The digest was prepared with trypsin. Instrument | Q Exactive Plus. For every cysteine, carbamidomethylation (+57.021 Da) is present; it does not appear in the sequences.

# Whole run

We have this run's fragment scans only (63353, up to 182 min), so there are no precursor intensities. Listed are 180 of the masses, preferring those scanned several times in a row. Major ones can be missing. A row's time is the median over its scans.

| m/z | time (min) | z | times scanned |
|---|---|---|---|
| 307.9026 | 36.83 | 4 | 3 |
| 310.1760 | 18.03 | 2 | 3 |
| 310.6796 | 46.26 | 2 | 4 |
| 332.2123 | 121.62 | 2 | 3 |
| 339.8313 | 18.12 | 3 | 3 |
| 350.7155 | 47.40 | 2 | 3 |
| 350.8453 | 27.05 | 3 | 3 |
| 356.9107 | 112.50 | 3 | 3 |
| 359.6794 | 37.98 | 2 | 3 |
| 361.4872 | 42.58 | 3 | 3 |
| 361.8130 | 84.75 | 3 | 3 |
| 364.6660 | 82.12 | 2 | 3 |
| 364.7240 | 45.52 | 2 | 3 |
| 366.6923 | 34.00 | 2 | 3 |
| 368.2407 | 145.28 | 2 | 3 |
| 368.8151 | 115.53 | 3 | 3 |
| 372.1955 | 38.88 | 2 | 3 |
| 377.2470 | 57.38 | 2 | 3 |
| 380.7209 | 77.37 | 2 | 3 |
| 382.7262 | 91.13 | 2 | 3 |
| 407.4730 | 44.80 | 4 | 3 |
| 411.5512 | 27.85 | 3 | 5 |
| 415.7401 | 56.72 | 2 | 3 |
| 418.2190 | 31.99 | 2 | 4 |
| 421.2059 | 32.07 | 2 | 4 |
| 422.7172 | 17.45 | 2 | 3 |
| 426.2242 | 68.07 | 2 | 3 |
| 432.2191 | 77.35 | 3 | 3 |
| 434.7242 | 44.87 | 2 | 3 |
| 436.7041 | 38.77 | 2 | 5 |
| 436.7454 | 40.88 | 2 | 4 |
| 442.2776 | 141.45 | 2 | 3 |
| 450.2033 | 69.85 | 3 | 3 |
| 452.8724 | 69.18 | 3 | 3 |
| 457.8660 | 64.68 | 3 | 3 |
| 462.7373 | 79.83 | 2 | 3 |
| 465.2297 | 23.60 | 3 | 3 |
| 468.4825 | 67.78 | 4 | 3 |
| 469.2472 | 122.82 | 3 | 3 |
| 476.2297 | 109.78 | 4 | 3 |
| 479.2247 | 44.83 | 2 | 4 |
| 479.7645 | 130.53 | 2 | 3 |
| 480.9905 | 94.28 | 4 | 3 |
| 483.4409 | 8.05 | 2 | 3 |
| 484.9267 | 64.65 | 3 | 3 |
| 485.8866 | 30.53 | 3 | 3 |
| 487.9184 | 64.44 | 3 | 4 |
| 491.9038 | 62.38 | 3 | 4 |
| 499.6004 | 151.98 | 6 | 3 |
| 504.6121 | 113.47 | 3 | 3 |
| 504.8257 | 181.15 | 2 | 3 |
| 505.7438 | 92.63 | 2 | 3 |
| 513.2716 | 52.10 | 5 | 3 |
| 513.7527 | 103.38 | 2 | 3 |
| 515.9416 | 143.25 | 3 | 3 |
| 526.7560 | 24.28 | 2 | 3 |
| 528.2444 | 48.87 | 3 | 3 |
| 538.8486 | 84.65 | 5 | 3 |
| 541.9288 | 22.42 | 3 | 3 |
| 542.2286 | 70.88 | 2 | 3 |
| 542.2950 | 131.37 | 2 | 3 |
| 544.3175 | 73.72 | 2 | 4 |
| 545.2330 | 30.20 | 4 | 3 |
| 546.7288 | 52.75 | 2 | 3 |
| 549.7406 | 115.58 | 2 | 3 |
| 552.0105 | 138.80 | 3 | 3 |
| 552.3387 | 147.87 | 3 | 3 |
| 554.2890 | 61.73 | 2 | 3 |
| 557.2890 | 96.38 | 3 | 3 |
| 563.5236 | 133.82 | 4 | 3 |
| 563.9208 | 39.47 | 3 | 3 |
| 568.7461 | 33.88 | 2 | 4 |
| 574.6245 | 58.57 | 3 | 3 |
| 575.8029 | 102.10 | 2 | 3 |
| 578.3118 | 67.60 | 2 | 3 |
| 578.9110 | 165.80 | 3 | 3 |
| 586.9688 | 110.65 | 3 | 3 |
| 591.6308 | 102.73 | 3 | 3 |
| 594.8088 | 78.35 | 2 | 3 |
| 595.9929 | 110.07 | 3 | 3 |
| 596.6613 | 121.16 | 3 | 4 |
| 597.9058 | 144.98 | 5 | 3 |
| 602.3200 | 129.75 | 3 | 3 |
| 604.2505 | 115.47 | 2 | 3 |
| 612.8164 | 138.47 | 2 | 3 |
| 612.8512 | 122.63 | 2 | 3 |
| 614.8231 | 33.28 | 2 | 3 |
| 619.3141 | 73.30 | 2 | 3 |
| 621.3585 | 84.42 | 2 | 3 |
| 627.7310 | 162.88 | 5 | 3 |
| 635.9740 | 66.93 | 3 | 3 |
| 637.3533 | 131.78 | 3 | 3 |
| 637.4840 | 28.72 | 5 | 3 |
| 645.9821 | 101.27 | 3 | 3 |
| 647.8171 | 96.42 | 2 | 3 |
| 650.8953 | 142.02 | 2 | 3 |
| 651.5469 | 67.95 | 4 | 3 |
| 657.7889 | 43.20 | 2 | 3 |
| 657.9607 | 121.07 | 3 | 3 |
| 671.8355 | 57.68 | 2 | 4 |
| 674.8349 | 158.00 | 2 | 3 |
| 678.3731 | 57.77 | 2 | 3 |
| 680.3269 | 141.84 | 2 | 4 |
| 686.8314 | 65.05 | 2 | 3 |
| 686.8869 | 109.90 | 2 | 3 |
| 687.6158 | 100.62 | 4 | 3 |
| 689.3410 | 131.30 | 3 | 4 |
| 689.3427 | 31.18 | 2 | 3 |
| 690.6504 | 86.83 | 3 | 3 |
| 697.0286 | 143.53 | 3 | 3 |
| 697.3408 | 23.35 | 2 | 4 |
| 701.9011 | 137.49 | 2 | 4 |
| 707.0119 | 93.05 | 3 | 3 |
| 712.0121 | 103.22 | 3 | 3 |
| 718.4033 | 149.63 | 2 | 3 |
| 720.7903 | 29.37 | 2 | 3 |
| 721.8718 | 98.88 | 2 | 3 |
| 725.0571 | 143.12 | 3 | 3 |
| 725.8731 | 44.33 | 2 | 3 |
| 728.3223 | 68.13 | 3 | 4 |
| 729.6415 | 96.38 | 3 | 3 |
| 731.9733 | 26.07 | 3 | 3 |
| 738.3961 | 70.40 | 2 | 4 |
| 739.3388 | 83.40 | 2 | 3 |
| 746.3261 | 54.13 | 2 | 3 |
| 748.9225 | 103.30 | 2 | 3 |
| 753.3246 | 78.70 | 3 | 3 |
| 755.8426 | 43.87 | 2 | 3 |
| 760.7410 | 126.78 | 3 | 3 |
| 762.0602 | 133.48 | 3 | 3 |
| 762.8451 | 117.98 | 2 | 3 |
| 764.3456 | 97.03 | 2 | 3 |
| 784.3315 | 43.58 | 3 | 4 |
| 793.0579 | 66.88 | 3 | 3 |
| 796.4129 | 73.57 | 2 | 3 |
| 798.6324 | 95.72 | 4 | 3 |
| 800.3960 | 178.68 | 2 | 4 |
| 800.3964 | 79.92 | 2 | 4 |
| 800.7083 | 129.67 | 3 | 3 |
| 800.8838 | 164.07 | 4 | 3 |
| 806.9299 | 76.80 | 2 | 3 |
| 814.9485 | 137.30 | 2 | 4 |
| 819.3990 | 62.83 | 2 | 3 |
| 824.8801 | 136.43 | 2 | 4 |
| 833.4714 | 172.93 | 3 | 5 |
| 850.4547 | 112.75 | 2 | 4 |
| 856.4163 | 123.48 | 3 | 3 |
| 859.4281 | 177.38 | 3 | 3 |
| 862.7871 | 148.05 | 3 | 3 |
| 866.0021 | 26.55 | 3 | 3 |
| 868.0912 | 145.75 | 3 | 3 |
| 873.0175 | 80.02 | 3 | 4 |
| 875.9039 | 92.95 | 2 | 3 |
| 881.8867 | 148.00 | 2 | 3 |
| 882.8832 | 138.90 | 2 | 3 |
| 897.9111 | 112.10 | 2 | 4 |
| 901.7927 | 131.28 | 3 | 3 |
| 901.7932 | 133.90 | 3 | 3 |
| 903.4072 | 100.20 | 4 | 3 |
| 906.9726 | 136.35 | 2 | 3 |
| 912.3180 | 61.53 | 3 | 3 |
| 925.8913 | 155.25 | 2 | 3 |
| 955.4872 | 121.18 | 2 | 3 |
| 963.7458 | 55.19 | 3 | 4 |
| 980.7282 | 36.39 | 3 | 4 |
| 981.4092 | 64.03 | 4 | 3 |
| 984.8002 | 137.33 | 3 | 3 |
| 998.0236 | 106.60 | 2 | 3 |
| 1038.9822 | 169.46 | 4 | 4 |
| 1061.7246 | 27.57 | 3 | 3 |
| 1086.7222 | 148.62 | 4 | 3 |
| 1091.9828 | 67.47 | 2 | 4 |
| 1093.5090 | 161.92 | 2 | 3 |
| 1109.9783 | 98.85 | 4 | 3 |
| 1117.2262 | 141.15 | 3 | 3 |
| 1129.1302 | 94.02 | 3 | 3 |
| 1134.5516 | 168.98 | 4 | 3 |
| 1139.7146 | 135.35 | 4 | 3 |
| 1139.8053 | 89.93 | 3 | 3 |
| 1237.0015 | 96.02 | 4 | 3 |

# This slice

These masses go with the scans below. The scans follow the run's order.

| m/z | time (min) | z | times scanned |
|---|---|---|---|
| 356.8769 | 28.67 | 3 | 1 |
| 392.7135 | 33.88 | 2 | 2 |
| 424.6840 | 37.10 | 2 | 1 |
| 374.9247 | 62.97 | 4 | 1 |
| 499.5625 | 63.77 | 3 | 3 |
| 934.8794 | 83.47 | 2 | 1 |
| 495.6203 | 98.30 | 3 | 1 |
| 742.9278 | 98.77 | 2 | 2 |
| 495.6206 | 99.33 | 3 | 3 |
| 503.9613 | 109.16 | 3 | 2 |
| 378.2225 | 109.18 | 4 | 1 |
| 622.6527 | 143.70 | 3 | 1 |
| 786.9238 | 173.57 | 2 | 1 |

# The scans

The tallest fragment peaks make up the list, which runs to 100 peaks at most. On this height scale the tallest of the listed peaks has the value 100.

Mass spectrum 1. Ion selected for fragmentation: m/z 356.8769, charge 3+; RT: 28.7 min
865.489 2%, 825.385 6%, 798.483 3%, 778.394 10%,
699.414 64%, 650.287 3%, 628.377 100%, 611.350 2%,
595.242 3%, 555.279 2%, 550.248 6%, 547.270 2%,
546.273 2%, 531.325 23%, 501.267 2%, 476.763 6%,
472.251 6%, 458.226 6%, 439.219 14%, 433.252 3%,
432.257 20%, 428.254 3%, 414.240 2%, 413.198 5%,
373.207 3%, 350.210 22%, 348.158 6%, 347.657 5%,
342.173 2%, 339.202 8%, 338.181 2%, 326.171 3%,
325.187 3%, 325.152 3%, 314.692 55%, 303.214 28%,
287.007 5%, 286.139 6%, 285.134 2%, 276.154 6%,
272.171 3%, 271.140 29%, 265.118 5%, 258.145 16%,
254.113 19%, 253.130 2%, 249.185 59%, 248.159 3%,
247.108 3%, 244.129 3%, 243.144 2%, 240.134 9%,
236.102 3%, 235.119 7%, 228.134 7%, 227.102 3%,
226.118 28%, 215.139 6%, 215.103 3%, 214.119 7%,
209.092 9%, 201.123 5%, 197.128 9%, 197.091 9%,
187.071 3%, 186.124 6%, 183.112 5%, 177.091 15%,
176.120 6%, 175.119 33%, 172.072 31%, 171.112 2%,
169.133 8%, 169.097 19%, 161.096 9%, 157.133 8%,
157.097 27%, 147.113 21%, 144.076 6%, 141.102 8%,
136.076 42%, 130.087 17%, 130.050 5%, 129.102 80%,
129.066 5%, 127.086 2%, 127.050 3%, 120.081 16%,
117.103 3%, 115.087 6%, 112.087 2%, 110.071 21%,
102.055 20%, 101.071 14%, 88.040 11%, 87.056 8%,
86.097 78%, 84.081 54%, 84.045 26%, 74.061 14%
Assigned peaks: E-H2O immonium = 84.045; K-NH3 immonium = 84.081; N immonium = 87.056; E immonium = 102.055; R-NH3 immonium = 112.087; y1+ = 175.119; y1+ isotope = 176.120; a2+ = 186.124; b2-NH3+ = 197.091; b2+ = 214.119; int GVA = 228.134; a3+ = 243.144; b3-H2O+ = 253.130; b3-NH3+ = 254.113; b3+ = 271.140; y2+ = 303.214; y5++ = 314.692; int GVAP = 325.187; int PVE = 326.171; y6++ = 350.210; y8++ = 428.254; y3+ = 432.257; y9-NH3++ = 476.763; y4+ = 531.325; y5-NH3+ = 611.350; y5+ = 628.377; y6+ = 699.414; y7+ = 798.483
Proposed peptide: VNGVAPVEKR
Confidence in the match: secure, 99%
Not ruled out: none found

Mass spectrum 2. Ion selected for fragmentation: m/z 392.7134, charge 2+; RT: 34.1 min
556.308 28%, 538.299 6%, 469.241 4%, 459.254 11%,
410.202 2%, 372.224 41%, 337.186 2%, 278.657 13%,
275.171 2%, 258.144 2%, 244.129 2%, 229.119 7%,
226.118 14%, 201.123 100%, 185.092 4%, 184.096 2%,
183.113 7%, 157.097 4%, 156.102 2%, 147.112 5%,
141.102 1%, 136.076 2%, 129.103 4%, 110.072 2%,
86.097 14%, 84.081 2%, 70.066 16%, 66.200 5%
Assigned peaks: P immonium = 70.066; K-NH3 immonium = 84.081; L/I immonium = 86.097; y1-H2O+ = 129.103; y1+ = 147.112; int PS-CO = 157.097; int PS = 185.092; a2+ = 201.123; int PQ = 226.118; b2+ = 229.119; y2-NH3+ = 258.144; y2+ = 275.171; y5++ = 278.657; y3+ = 372.224; int PSPQ = 410.202; y4+ = 459.254; y5-H2O+ = 538.299; y5+ = 556.308
Proposed peptide: DLPSPQK
Confidence in the match: secure, 99%
Not ruled out: none found

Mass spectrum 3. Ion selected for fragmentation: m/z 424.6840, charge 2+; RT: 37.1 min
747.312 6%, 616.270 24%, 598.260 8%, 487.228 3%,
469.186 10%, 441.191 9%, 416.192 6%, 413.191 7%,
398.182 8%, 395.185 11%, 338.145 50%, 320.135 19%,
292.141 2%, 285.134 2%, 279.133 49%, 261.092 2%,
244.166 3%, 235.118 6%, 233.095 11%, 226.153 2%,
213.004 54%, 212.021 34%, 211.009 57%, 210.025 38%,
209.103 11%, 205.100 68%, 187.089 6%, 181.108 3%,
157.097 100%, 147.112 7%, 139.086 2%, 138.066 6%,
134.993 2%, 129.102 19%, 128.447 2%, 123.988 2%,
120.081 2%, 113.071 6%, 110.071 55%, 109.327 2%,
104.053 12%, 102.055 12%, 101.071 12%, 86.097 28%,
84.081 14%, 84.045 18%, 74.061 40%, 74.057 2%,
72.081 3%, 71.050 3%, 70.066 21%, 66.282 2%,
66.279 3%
Assigned peaks: P immonium = 70.066; a1+ = 74.061; E-H2O immonium = 84.045; E immonium = 102.055; M immonium = 104.053; H immonium = 110.071; a2+ = 205.100; b2+ = 233.095; y2+ = 279.133; int EAH-H2O = 320.135; int EAH = 338.145; y3-H2O+ = 398.182; y3+ = 416.192; int MEAH = 469.186; y4+ = 487.228; y5-H2O+ = 598.260; y5+ = 616.270; y6+ = 747.312
Proposed peptide: TMEAHPY
Confidence in the match: secure, 99%
Not ruled out: none found

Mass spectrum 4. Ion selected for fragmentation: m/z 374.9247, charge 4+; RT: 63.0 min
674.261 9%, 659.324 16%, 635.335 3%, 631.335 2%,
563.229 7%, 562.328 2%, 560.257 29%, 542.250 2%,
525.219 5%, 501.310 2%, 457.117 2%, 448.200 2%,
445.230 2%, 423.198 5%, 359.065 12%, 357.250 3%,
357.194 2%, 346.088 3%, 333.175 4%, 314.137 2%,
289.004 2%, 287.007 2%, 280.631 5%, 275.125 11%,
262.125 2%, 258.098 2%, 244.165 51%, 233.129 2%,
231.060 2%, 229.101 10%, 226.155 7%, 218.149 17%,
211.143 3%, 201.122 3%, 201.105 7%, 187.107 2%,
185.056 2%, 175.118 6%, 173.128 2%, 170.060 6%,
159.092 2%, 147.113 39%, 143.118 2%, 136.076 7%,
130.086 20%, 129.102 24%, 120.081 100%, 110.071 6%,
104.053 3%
Assigned peaks: H immonium = 110.071; F immonium = 120.081; y1-H2O+ = 129.102; y1-NH3+ = 130.086; y1+ = 147.113; y2-NH3+ = 201.122; y2+ = 218.149; int DD = 231.060; b2+ = 275.125; b5++ = 280.631; b3-H2O+ = 314.137; y3+ = 333.175; int DDD = 346.088; int HGLD = 423.198; b4+ = 445.230; y4+ = 448.200; b5-H2O+ = 542.250; b5+ = 560.257; y5+ = 563.229; b6+ = 659.324; y6-NH3+ = 674.261
Proposed peptide: HHGLDVFQDDDAK
Confidence in the match: secure, 99%
Not ruled out: none found

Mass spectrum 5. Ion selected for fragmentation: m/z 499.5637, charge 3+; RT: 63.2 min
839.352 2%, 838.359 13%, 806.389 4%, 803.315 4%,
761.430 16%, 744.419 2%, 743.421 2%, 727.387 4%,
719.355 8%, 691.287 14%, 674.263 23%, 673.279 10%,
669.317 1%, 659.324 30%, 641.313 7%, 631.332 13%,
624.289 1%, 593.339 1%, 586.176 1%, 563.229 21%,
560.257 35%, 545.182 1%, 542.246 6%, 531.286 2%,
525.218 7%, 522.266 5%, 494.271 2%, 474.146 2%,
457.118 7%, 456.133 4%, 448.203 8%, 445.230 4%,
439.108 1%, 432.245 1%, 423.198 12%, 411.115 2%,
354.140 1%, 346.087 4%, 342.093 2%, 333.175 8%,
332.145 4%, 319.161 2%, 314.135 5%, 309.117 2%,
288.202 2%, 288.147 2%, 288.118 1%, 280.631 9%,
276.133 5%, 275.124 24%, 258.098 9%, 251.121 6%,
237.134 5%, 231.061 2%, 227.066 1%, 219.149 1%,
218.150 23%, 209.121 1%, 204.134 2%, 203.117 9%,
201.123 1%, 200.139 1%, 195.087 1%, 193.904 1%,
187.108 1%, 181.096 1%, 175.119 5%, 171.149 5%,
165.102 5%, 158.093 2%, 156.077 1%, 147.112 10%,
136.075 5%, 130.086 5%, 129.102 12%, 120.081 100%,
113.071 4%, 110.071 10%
Same neutral mass as scan 4, in a different charge state and at about the same time. The peaks in common include scan 4's b5+, b5++, b6+, y1+, y2+, y3+, y4+ and y5+.
Assigned peaks: H immonium = 110.071; F immonium = 120.081; y1-H2O+ = 129.102; y1-NH3+ = 130.086; y1+ = 147.112; int HG = 195.087; y2-H2O+ = 200.139; y2-NH3+ = 201.123; y2+ = 218.150; int DD = 231.061; b2+ = 275.124; int FQ = 276.133; b5++ = 280.631; b3-H2O+ = 314.135; b3+ = 332.145; y3+ = 333.175; int DDD = 346.087; int HGLD = 423.198; b4+ = 445.230; y4+ = 448.203; int QDDD = 474.146; b5-H2O+ = 542.246; b5+ = 560.257; y5+ = 563.229; a6+ = 631.332; b6-H2O+ = 641.313; b6+ = 659.324; y6-H2O+ = 673.279; y6-NH3+ = 674.263; y6+ = 691.287; b7+ = 806.389; y7+ = 838.359
Proposed peptide: HHGLDVFQDDDAK
Confidence in the match: secure, 99%
Not ruled out: none found

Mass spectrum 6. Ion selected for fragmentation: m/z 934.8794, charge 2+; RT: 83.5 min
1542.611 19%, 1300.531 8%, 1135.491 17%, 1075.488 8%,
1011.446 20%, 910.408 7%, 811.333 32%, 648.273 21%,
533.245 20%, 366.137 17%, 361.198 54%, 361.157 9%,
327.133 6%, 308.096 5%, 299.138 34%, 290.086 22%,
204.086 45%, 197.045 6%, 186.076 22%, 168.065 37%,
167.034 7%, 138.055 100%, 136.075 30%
Assigned peaks: Y immonium = 136.075; a2+ = 299.138; b2+ = 327.133; y2+ = 361.198; y4+ = 533.245; y5+ = 648.273; y6+ = 811.333; y7+ = 910.408; y8+ = 1011.446; y10+ = 1300.531; y13+ = 1542.611
Proposed peptide: YYGGQCETVYN[Deamidated]GDWR
Confidence in the match: secure, 99%
Not ruled out: none found

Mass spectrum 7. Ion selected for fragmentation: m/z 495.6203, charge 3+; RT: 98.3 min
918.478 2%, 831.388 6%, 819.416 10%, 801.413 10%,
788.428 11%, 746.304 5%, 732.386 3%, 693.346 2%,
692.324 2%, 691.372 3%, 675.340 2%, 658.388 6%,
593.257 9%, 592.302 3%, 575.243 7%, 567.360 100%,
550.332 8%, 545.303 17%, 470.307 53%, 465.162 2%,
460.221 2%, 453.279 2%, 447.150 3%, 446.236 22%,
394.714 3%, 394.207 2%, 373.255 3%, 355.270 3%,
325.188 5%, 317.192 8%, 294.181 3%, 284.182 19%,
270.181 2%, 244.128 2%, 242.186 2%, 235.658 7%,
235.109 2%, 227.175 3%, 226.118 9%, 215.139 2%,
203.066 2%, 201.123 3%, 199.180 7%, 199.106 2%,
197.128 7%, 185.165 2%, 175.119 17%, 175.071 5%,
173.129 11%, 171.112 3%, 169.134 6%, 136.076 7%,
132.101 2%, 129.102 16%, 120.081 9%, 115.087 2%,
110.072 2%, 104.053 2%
Assigned peaks: F immonium = 120.081; b3-H2O++ = 169.134; int DS-CO = 175.071; y1+ = 175.119; int VP = 197.128; a2+ = 199.180; int DS = 203.066; b2+ = 227.175; y4++ = 235.658; int LK = 242.186; int KD = 244.128; y5++ = 284.182; int VPP = 294.181; b3+ = 355.270; y3+ = 373.255; int DFDS = 465.162; y4+ = 470.307; y5-NH3+ = 550.332; y5+ = 567.360; b6+ = 732.386; b7-H2O+ = 801.413; b7+ = 819.416
Proposed peptide: LLKDFDSVPPVVR
Confidence in the match: secure, 99%
Not ruled out: none found

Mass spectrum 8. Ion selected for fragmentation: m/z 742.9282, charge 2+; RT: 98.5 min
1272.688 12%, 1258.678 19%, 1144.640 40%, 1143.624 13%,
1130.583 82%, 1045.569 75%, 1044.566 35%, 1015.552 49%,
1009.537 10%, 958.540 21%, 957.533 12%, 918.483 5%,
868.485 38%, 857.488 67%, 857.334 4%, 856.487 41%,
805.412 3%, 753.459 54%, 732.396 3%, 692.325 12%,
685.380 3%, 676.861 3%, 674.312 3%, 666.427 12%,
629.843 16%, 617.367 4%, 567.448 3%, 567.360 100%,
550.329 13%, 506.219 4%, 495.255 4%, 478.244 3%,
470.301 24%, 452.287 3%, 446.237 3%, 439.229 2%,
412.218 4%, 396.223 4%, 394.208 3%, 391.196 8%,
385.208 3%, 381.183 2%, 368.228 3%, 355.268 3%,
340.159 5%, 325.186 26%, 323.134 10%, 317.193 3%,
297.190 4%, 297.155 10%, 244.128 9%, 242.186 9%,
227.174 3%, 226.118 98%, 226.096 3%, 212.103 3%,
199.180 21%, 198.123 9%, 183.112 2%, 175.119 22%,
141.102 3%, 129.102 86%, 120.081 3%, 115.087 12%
Same neutral mass as scan 7, in a different charge state and at about the same time. The peaks in common include that scan's b2+, b3+, b6+, y1+ and y5+.
Assigned peaks: F immonium = 120.081; y1+ = 175.119; a2+ = 199.180; b2+ = 227.174; int LK = 242.186; int KD = 244.128; b3+ = 355.268; y7-H2O++ = 368.228; int KDF = 391.196; b4-H2O+ = 452.287; b4+ = 470.301; y5-NH3+ = 550.329; y5+ = 567.360; b5+ = 617.367; y11++ = 629.843; y6+ = 666.427; b6+ = 732.396; y7+ = 753.459; y8+ = 868.485; b8+ = 918.483; b9+ = 1015.552; y10+ = 1130.583; y11+ = 1258.678
Proposed peptide: LLKDFDSVPPVVR
Confidence in the match: secure, 99%
Not ruled out: none found

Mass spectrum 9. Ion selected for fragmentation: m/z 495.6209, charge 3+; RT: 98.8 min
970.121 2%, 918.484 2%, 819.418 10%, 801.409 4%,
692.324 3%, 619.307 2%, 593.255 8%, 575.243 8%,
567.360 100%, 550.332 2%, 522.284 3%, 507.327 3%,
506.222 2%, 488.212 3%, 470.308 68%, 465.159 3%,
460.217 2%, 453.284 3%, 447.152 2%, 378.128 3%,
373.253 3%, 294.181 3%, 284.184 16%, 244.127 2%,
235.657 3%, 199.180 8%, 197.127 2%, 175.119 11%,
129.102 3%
The same neutral mass as scan 8, at another charge and at about the same time. The peaks in common include scan 8's b8+, y1+ and y5+.
Assigned peaks: y1+ = 175.119; int VP = 197.127; a2+ = 199.180; y4++ = 235.657; int KD = 244.127; y5++ = 284.184; int VPP = 294.181; y3+ = 373.253; int DFD = 378.128; y4-NH3+ = 453.284; int DFDS = 465.159; y4+ = 470.308; int KDFD = 506.222; y5-NH3+ = 550.332; y5+ = 567.360; b7-H2O+ = 801.409; b7+ = 819.418; b8+ = 918.484
Proposed peptide: LLKDFDSVPPVVR
Confidence in the match: probable, 90%
Not ruled out: none found

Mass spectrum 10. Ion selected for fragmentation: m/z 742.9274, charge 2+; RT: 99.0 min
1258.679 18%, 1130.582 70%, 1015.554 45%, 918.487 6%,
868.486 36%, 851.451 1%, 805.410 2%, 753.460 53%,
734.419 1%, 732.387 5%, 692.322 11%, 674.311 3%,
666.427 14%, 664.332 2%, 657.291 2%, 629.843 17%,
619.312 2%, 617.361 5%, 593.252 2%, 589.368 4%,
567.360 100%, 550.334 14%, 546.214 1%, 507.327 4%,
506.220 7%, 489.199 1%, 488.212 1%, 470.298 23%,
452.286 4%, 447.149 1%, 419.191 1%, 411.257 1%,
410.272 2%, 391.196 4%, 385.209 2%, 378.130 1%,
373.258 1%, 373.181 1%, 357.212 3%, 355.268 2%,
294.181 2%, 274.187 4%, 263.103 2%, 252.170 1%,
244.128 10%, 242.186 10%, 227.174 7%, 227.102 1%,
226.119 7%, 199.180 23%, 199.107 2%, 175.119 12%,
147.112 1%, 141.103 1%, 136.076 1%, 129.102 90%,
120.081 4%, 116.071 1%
Same neutral mass as scan 9, in a different charge state and at about the same time. Shared peaks include scan 9's b8+, y1+, y3+ and y5+.
Assigned peaks: F immonium = 120.081; y1+ = 175.119; a2+ = 199.180; b2+ = 227.174; int LK = 242.186; int KD = 244.128; int DF = 263.103; y2+ = 274.187; int VPP = 294.181; b3+ = 355.268; int LKD = 357.212; y3+ = 373.258; int DFD = 378.130; int KDF = 391.196; b4-H2O+ = 452.286; b4+ = 470.298; int KDFD = 506.220; y5-NH3+ = 550.334; y5+ = 567.360; a5+ = 589.368; b5+ = 617.361; y11++ = 629.843; y6+ = 666.427; b6+ = 732.387; prec-NH3++ = 734.419; y7+ = 753.460; y8-NH3+ = 851.451; y8+ = 868.486; b8+ = 918.487; b9+ = 1015.554; y10+ = 1130.582; y11+ = 1258.679
Proposed peptide: LLKDFDSVPPVVR
Confidence in the match: secure, 99%
Not ruled out: none found

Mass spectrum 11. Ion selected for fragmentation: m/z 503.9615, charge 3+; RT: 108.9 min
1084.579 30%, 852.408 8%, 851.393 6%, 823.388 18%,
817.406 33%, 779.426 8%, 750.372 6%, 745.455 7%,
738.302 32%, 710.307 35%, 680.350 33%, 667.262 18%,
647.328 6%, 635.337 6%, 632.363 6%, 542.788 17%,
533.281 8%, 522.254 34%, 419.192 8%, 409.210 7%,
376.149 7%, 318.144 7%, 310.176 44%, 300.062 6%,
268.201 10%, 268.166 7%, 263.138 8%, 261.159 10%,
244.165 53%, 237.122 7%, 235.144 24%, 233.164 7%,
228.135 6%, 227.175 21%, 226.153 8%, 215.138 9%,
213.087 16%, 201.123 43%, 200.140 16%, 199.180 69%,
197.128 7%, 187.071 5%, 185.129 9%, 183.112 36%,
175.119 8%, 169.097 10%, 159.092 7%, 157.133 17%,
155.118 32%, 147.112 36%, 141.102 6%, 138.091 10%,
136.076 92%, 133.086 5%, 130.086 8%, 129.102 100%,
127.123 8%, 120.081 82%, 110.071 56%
Assigned peaks: H immonium = 110.071; F immonium = 120.081; b2-NH3+ = 183.112; b2+ = 200.140; y2+ = 263.138; int PAV = 268.166; y6++ = 409.210; y4+ = 533.281; y9++ = 542.788; y5+ = 680.350; y6+ = 817.406; y9+ = 1084.579
Proposed peptide: KAILPAVHFNRPF
Confidence in the match: secure, 99%
Not ruled out: none found

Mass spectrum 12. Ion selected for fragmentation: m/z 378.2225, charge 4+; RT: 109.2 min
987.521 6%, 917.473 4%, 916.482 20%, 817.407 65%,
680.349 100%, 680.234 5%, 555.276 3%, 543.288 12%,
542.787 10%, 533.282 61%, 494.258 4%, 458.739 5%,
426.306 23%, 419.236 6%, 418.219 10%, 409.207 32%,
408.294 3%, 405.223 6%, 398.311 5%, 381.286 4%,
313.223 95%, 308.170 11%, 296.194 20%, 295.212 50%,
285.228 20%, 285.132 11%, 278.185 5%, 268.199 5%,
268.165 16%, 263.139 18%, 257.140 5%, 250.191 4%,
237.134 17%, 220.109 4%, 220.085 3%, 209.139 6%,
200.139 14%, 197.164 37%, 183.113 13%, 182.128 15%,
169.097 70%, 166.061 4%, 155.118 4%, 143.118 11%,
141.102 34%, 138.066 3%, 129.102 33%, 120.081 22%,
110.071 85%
The same neutral mass as scan 11, at another charge and at about the same time. The peaks in common include that scan's b2+, y2+, y4+, y5+, y6+, y6++ and y9++.
Assigned peaks: H immonium = 110.071; F immonium = 120.081; int PA-CO = 141.102; int PA = 169.097; b2-H2O+ = 182.128; b2-NH3+ = 183.113; b2+ = 200.139; int VH-CO = 209.139; int VH = 237.134; int HF-CO = 257.140; y2+ = 263.139; int PAV = 268.165; int HF = 285.132; a3+ = 285.228; b3-H2O+ = 295.212; b3-NH3+ = 296.194; int AVH = 308.170; b3+ = 313.223; a4+ = 398.311; int PAVH = 405.223; b4-H2O+ = 408.294; y6++ = 409.207; int FNR = 418.219; y3+ = 419.236; b4+ = 426.306; y7++ = 458.739; y8++ = 494.258; y4+ = 533.282; y9++ = 542.787; y9++ isotope = 543.288; int HFNR = 555.276; y5+ = 680.349; y6+ = 817.407; y7+ = 916.482; y8+ = 987.521
Proposed peptide: KAILPAVHFNRPF
Confidence in the match: secure, 99%
Not ruled out: none found

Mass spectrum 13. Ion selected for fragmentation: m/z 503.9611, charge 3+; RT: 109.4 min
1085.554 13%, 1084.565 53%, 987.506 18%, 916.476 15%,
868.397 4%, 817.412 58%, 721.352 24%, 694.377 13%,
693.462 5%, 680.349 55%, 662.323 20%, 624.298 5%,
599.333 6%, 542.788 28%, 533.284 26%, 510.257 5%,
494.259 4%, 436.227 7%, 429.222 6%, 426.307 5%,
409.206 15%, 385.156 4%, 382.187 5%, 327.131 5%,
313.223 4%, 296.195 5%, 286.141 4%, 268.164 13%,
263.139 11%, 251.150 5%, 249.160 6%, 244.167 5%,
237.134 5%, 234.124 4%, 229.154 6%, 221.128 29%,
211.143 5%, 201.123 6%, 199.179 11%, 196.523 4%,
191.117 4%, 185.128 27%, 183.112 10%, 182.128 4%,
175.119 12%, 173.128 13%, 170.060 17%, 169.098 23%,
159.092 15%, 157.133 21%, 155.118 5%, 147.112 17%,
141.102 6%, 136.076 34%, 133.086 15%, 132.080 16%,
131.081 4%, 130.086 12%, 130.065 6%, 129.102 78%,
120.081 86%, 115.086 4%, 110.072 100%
Same neutral mass as scan 12, in a different charge state and at about the same time. Shared peaks include that scan's y4+, y5+, y6+, y6++, y7+, y8+, y8++ and y9++.
Assigned peaks: H immonium = 110.072; F immonium = 120.081; int PA-CO = 141.102; int AI-CO = 157.133; int PA = 169.098; b2-H2O+ = 182.128; b2-NH3+ = 183.112; int AI = 185.128; int LP = 211.143; int VH = 237.134; y2+ = 263.139; int PAV = 268.164; b3-NH3+ = 296.195; b3+ = 313.223; y6++ = 409.206; b4+ = 426.307; y8++ = 494.259; y4+ = 533.284; y9++ = 542.788; y10++ = 599.333; y5+ = 680.349; b7+ = 693.462; y6+ = 817.412; y7+ = 916.476; y8+ = 987.506; y9+ = 1084.565
Proposed peptide: KAILPAVHFNRPF
Confidence in the match: secure, 99%
Not ruled out: none found

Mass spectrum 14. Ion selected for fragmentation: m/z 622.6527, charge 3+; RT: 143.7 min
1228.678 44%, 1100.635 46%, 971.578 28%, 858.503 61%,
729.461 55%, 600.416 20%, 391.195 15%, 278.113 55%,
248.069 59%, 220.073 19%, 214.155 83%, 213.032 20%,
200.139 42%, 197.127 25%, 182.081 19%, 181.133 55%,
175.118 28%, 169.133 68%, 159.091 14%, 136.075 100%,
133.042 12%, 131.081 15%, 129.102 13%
Assigned peaks: C(cam) immonium = 133.042; Y immonium = 136.075; y1+ = 175.118; y3-NH3++ = 200.139; a2+ = 220.073; b2+ = 248.069; int YN = 278.113; int YNI = 391.195; y5+ = 600.416; y6+ = 729.461; y7+ = 858.503; y8+ = 971.578; y9+ = 1100.635; y10+ = 1228.678
Proposed peptide: SCYNIQELEEALLKR
Confidence in the match: secure, 99%
Not ruled out: none found

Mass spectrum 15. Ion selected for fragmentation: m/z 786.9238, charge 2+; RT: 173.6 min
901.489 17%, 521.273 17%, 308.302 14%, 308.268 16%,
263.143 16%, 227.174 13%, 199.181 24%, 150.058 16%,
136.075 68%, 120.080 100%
Assigned peaks: F immonium = 120.080; Y immonium = 136.075; y1+ = 150.058; a2+ = 199.181; b2+ = 227.174; y2+ = 263.143; int FPLY = 521.273; b8+ = 901.489
Proposed peptide: IITTDFPLYFVIM
Confidence in the match: probable, 85%
Not ruled out: none found

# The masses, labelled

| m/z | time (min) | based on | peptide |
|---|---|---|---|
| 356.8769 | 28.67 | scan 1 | VNGVAPVEKR |
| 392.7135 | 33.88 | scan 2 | DLPSPQK |
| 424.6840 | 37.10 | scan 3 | TMEAHPY |
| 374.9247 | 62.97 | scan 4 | HHGLDVFQDDDAK |
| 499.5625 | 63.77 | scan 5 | HHGLDVFQDDDAK |
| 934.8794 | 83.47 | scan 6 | YYGGQCETVYN[Deamidated]GDWR |
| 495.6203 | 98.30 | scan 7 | LLKDFDSVPPVVR |
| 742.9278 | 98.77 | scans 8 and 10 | LLKDFDSVPPVVR |
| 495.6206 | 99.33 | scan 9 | LLKDFDSVPPVVR |
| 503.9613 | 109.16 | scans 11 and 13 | KAILPAVHFNRPF |
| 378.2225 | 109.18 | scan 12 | KAILPAVHFNRPF |
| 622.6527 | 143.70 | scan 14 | SCYNIQELEEALLKR |
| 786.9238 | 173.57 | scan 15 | IITTDFPLYFVIM |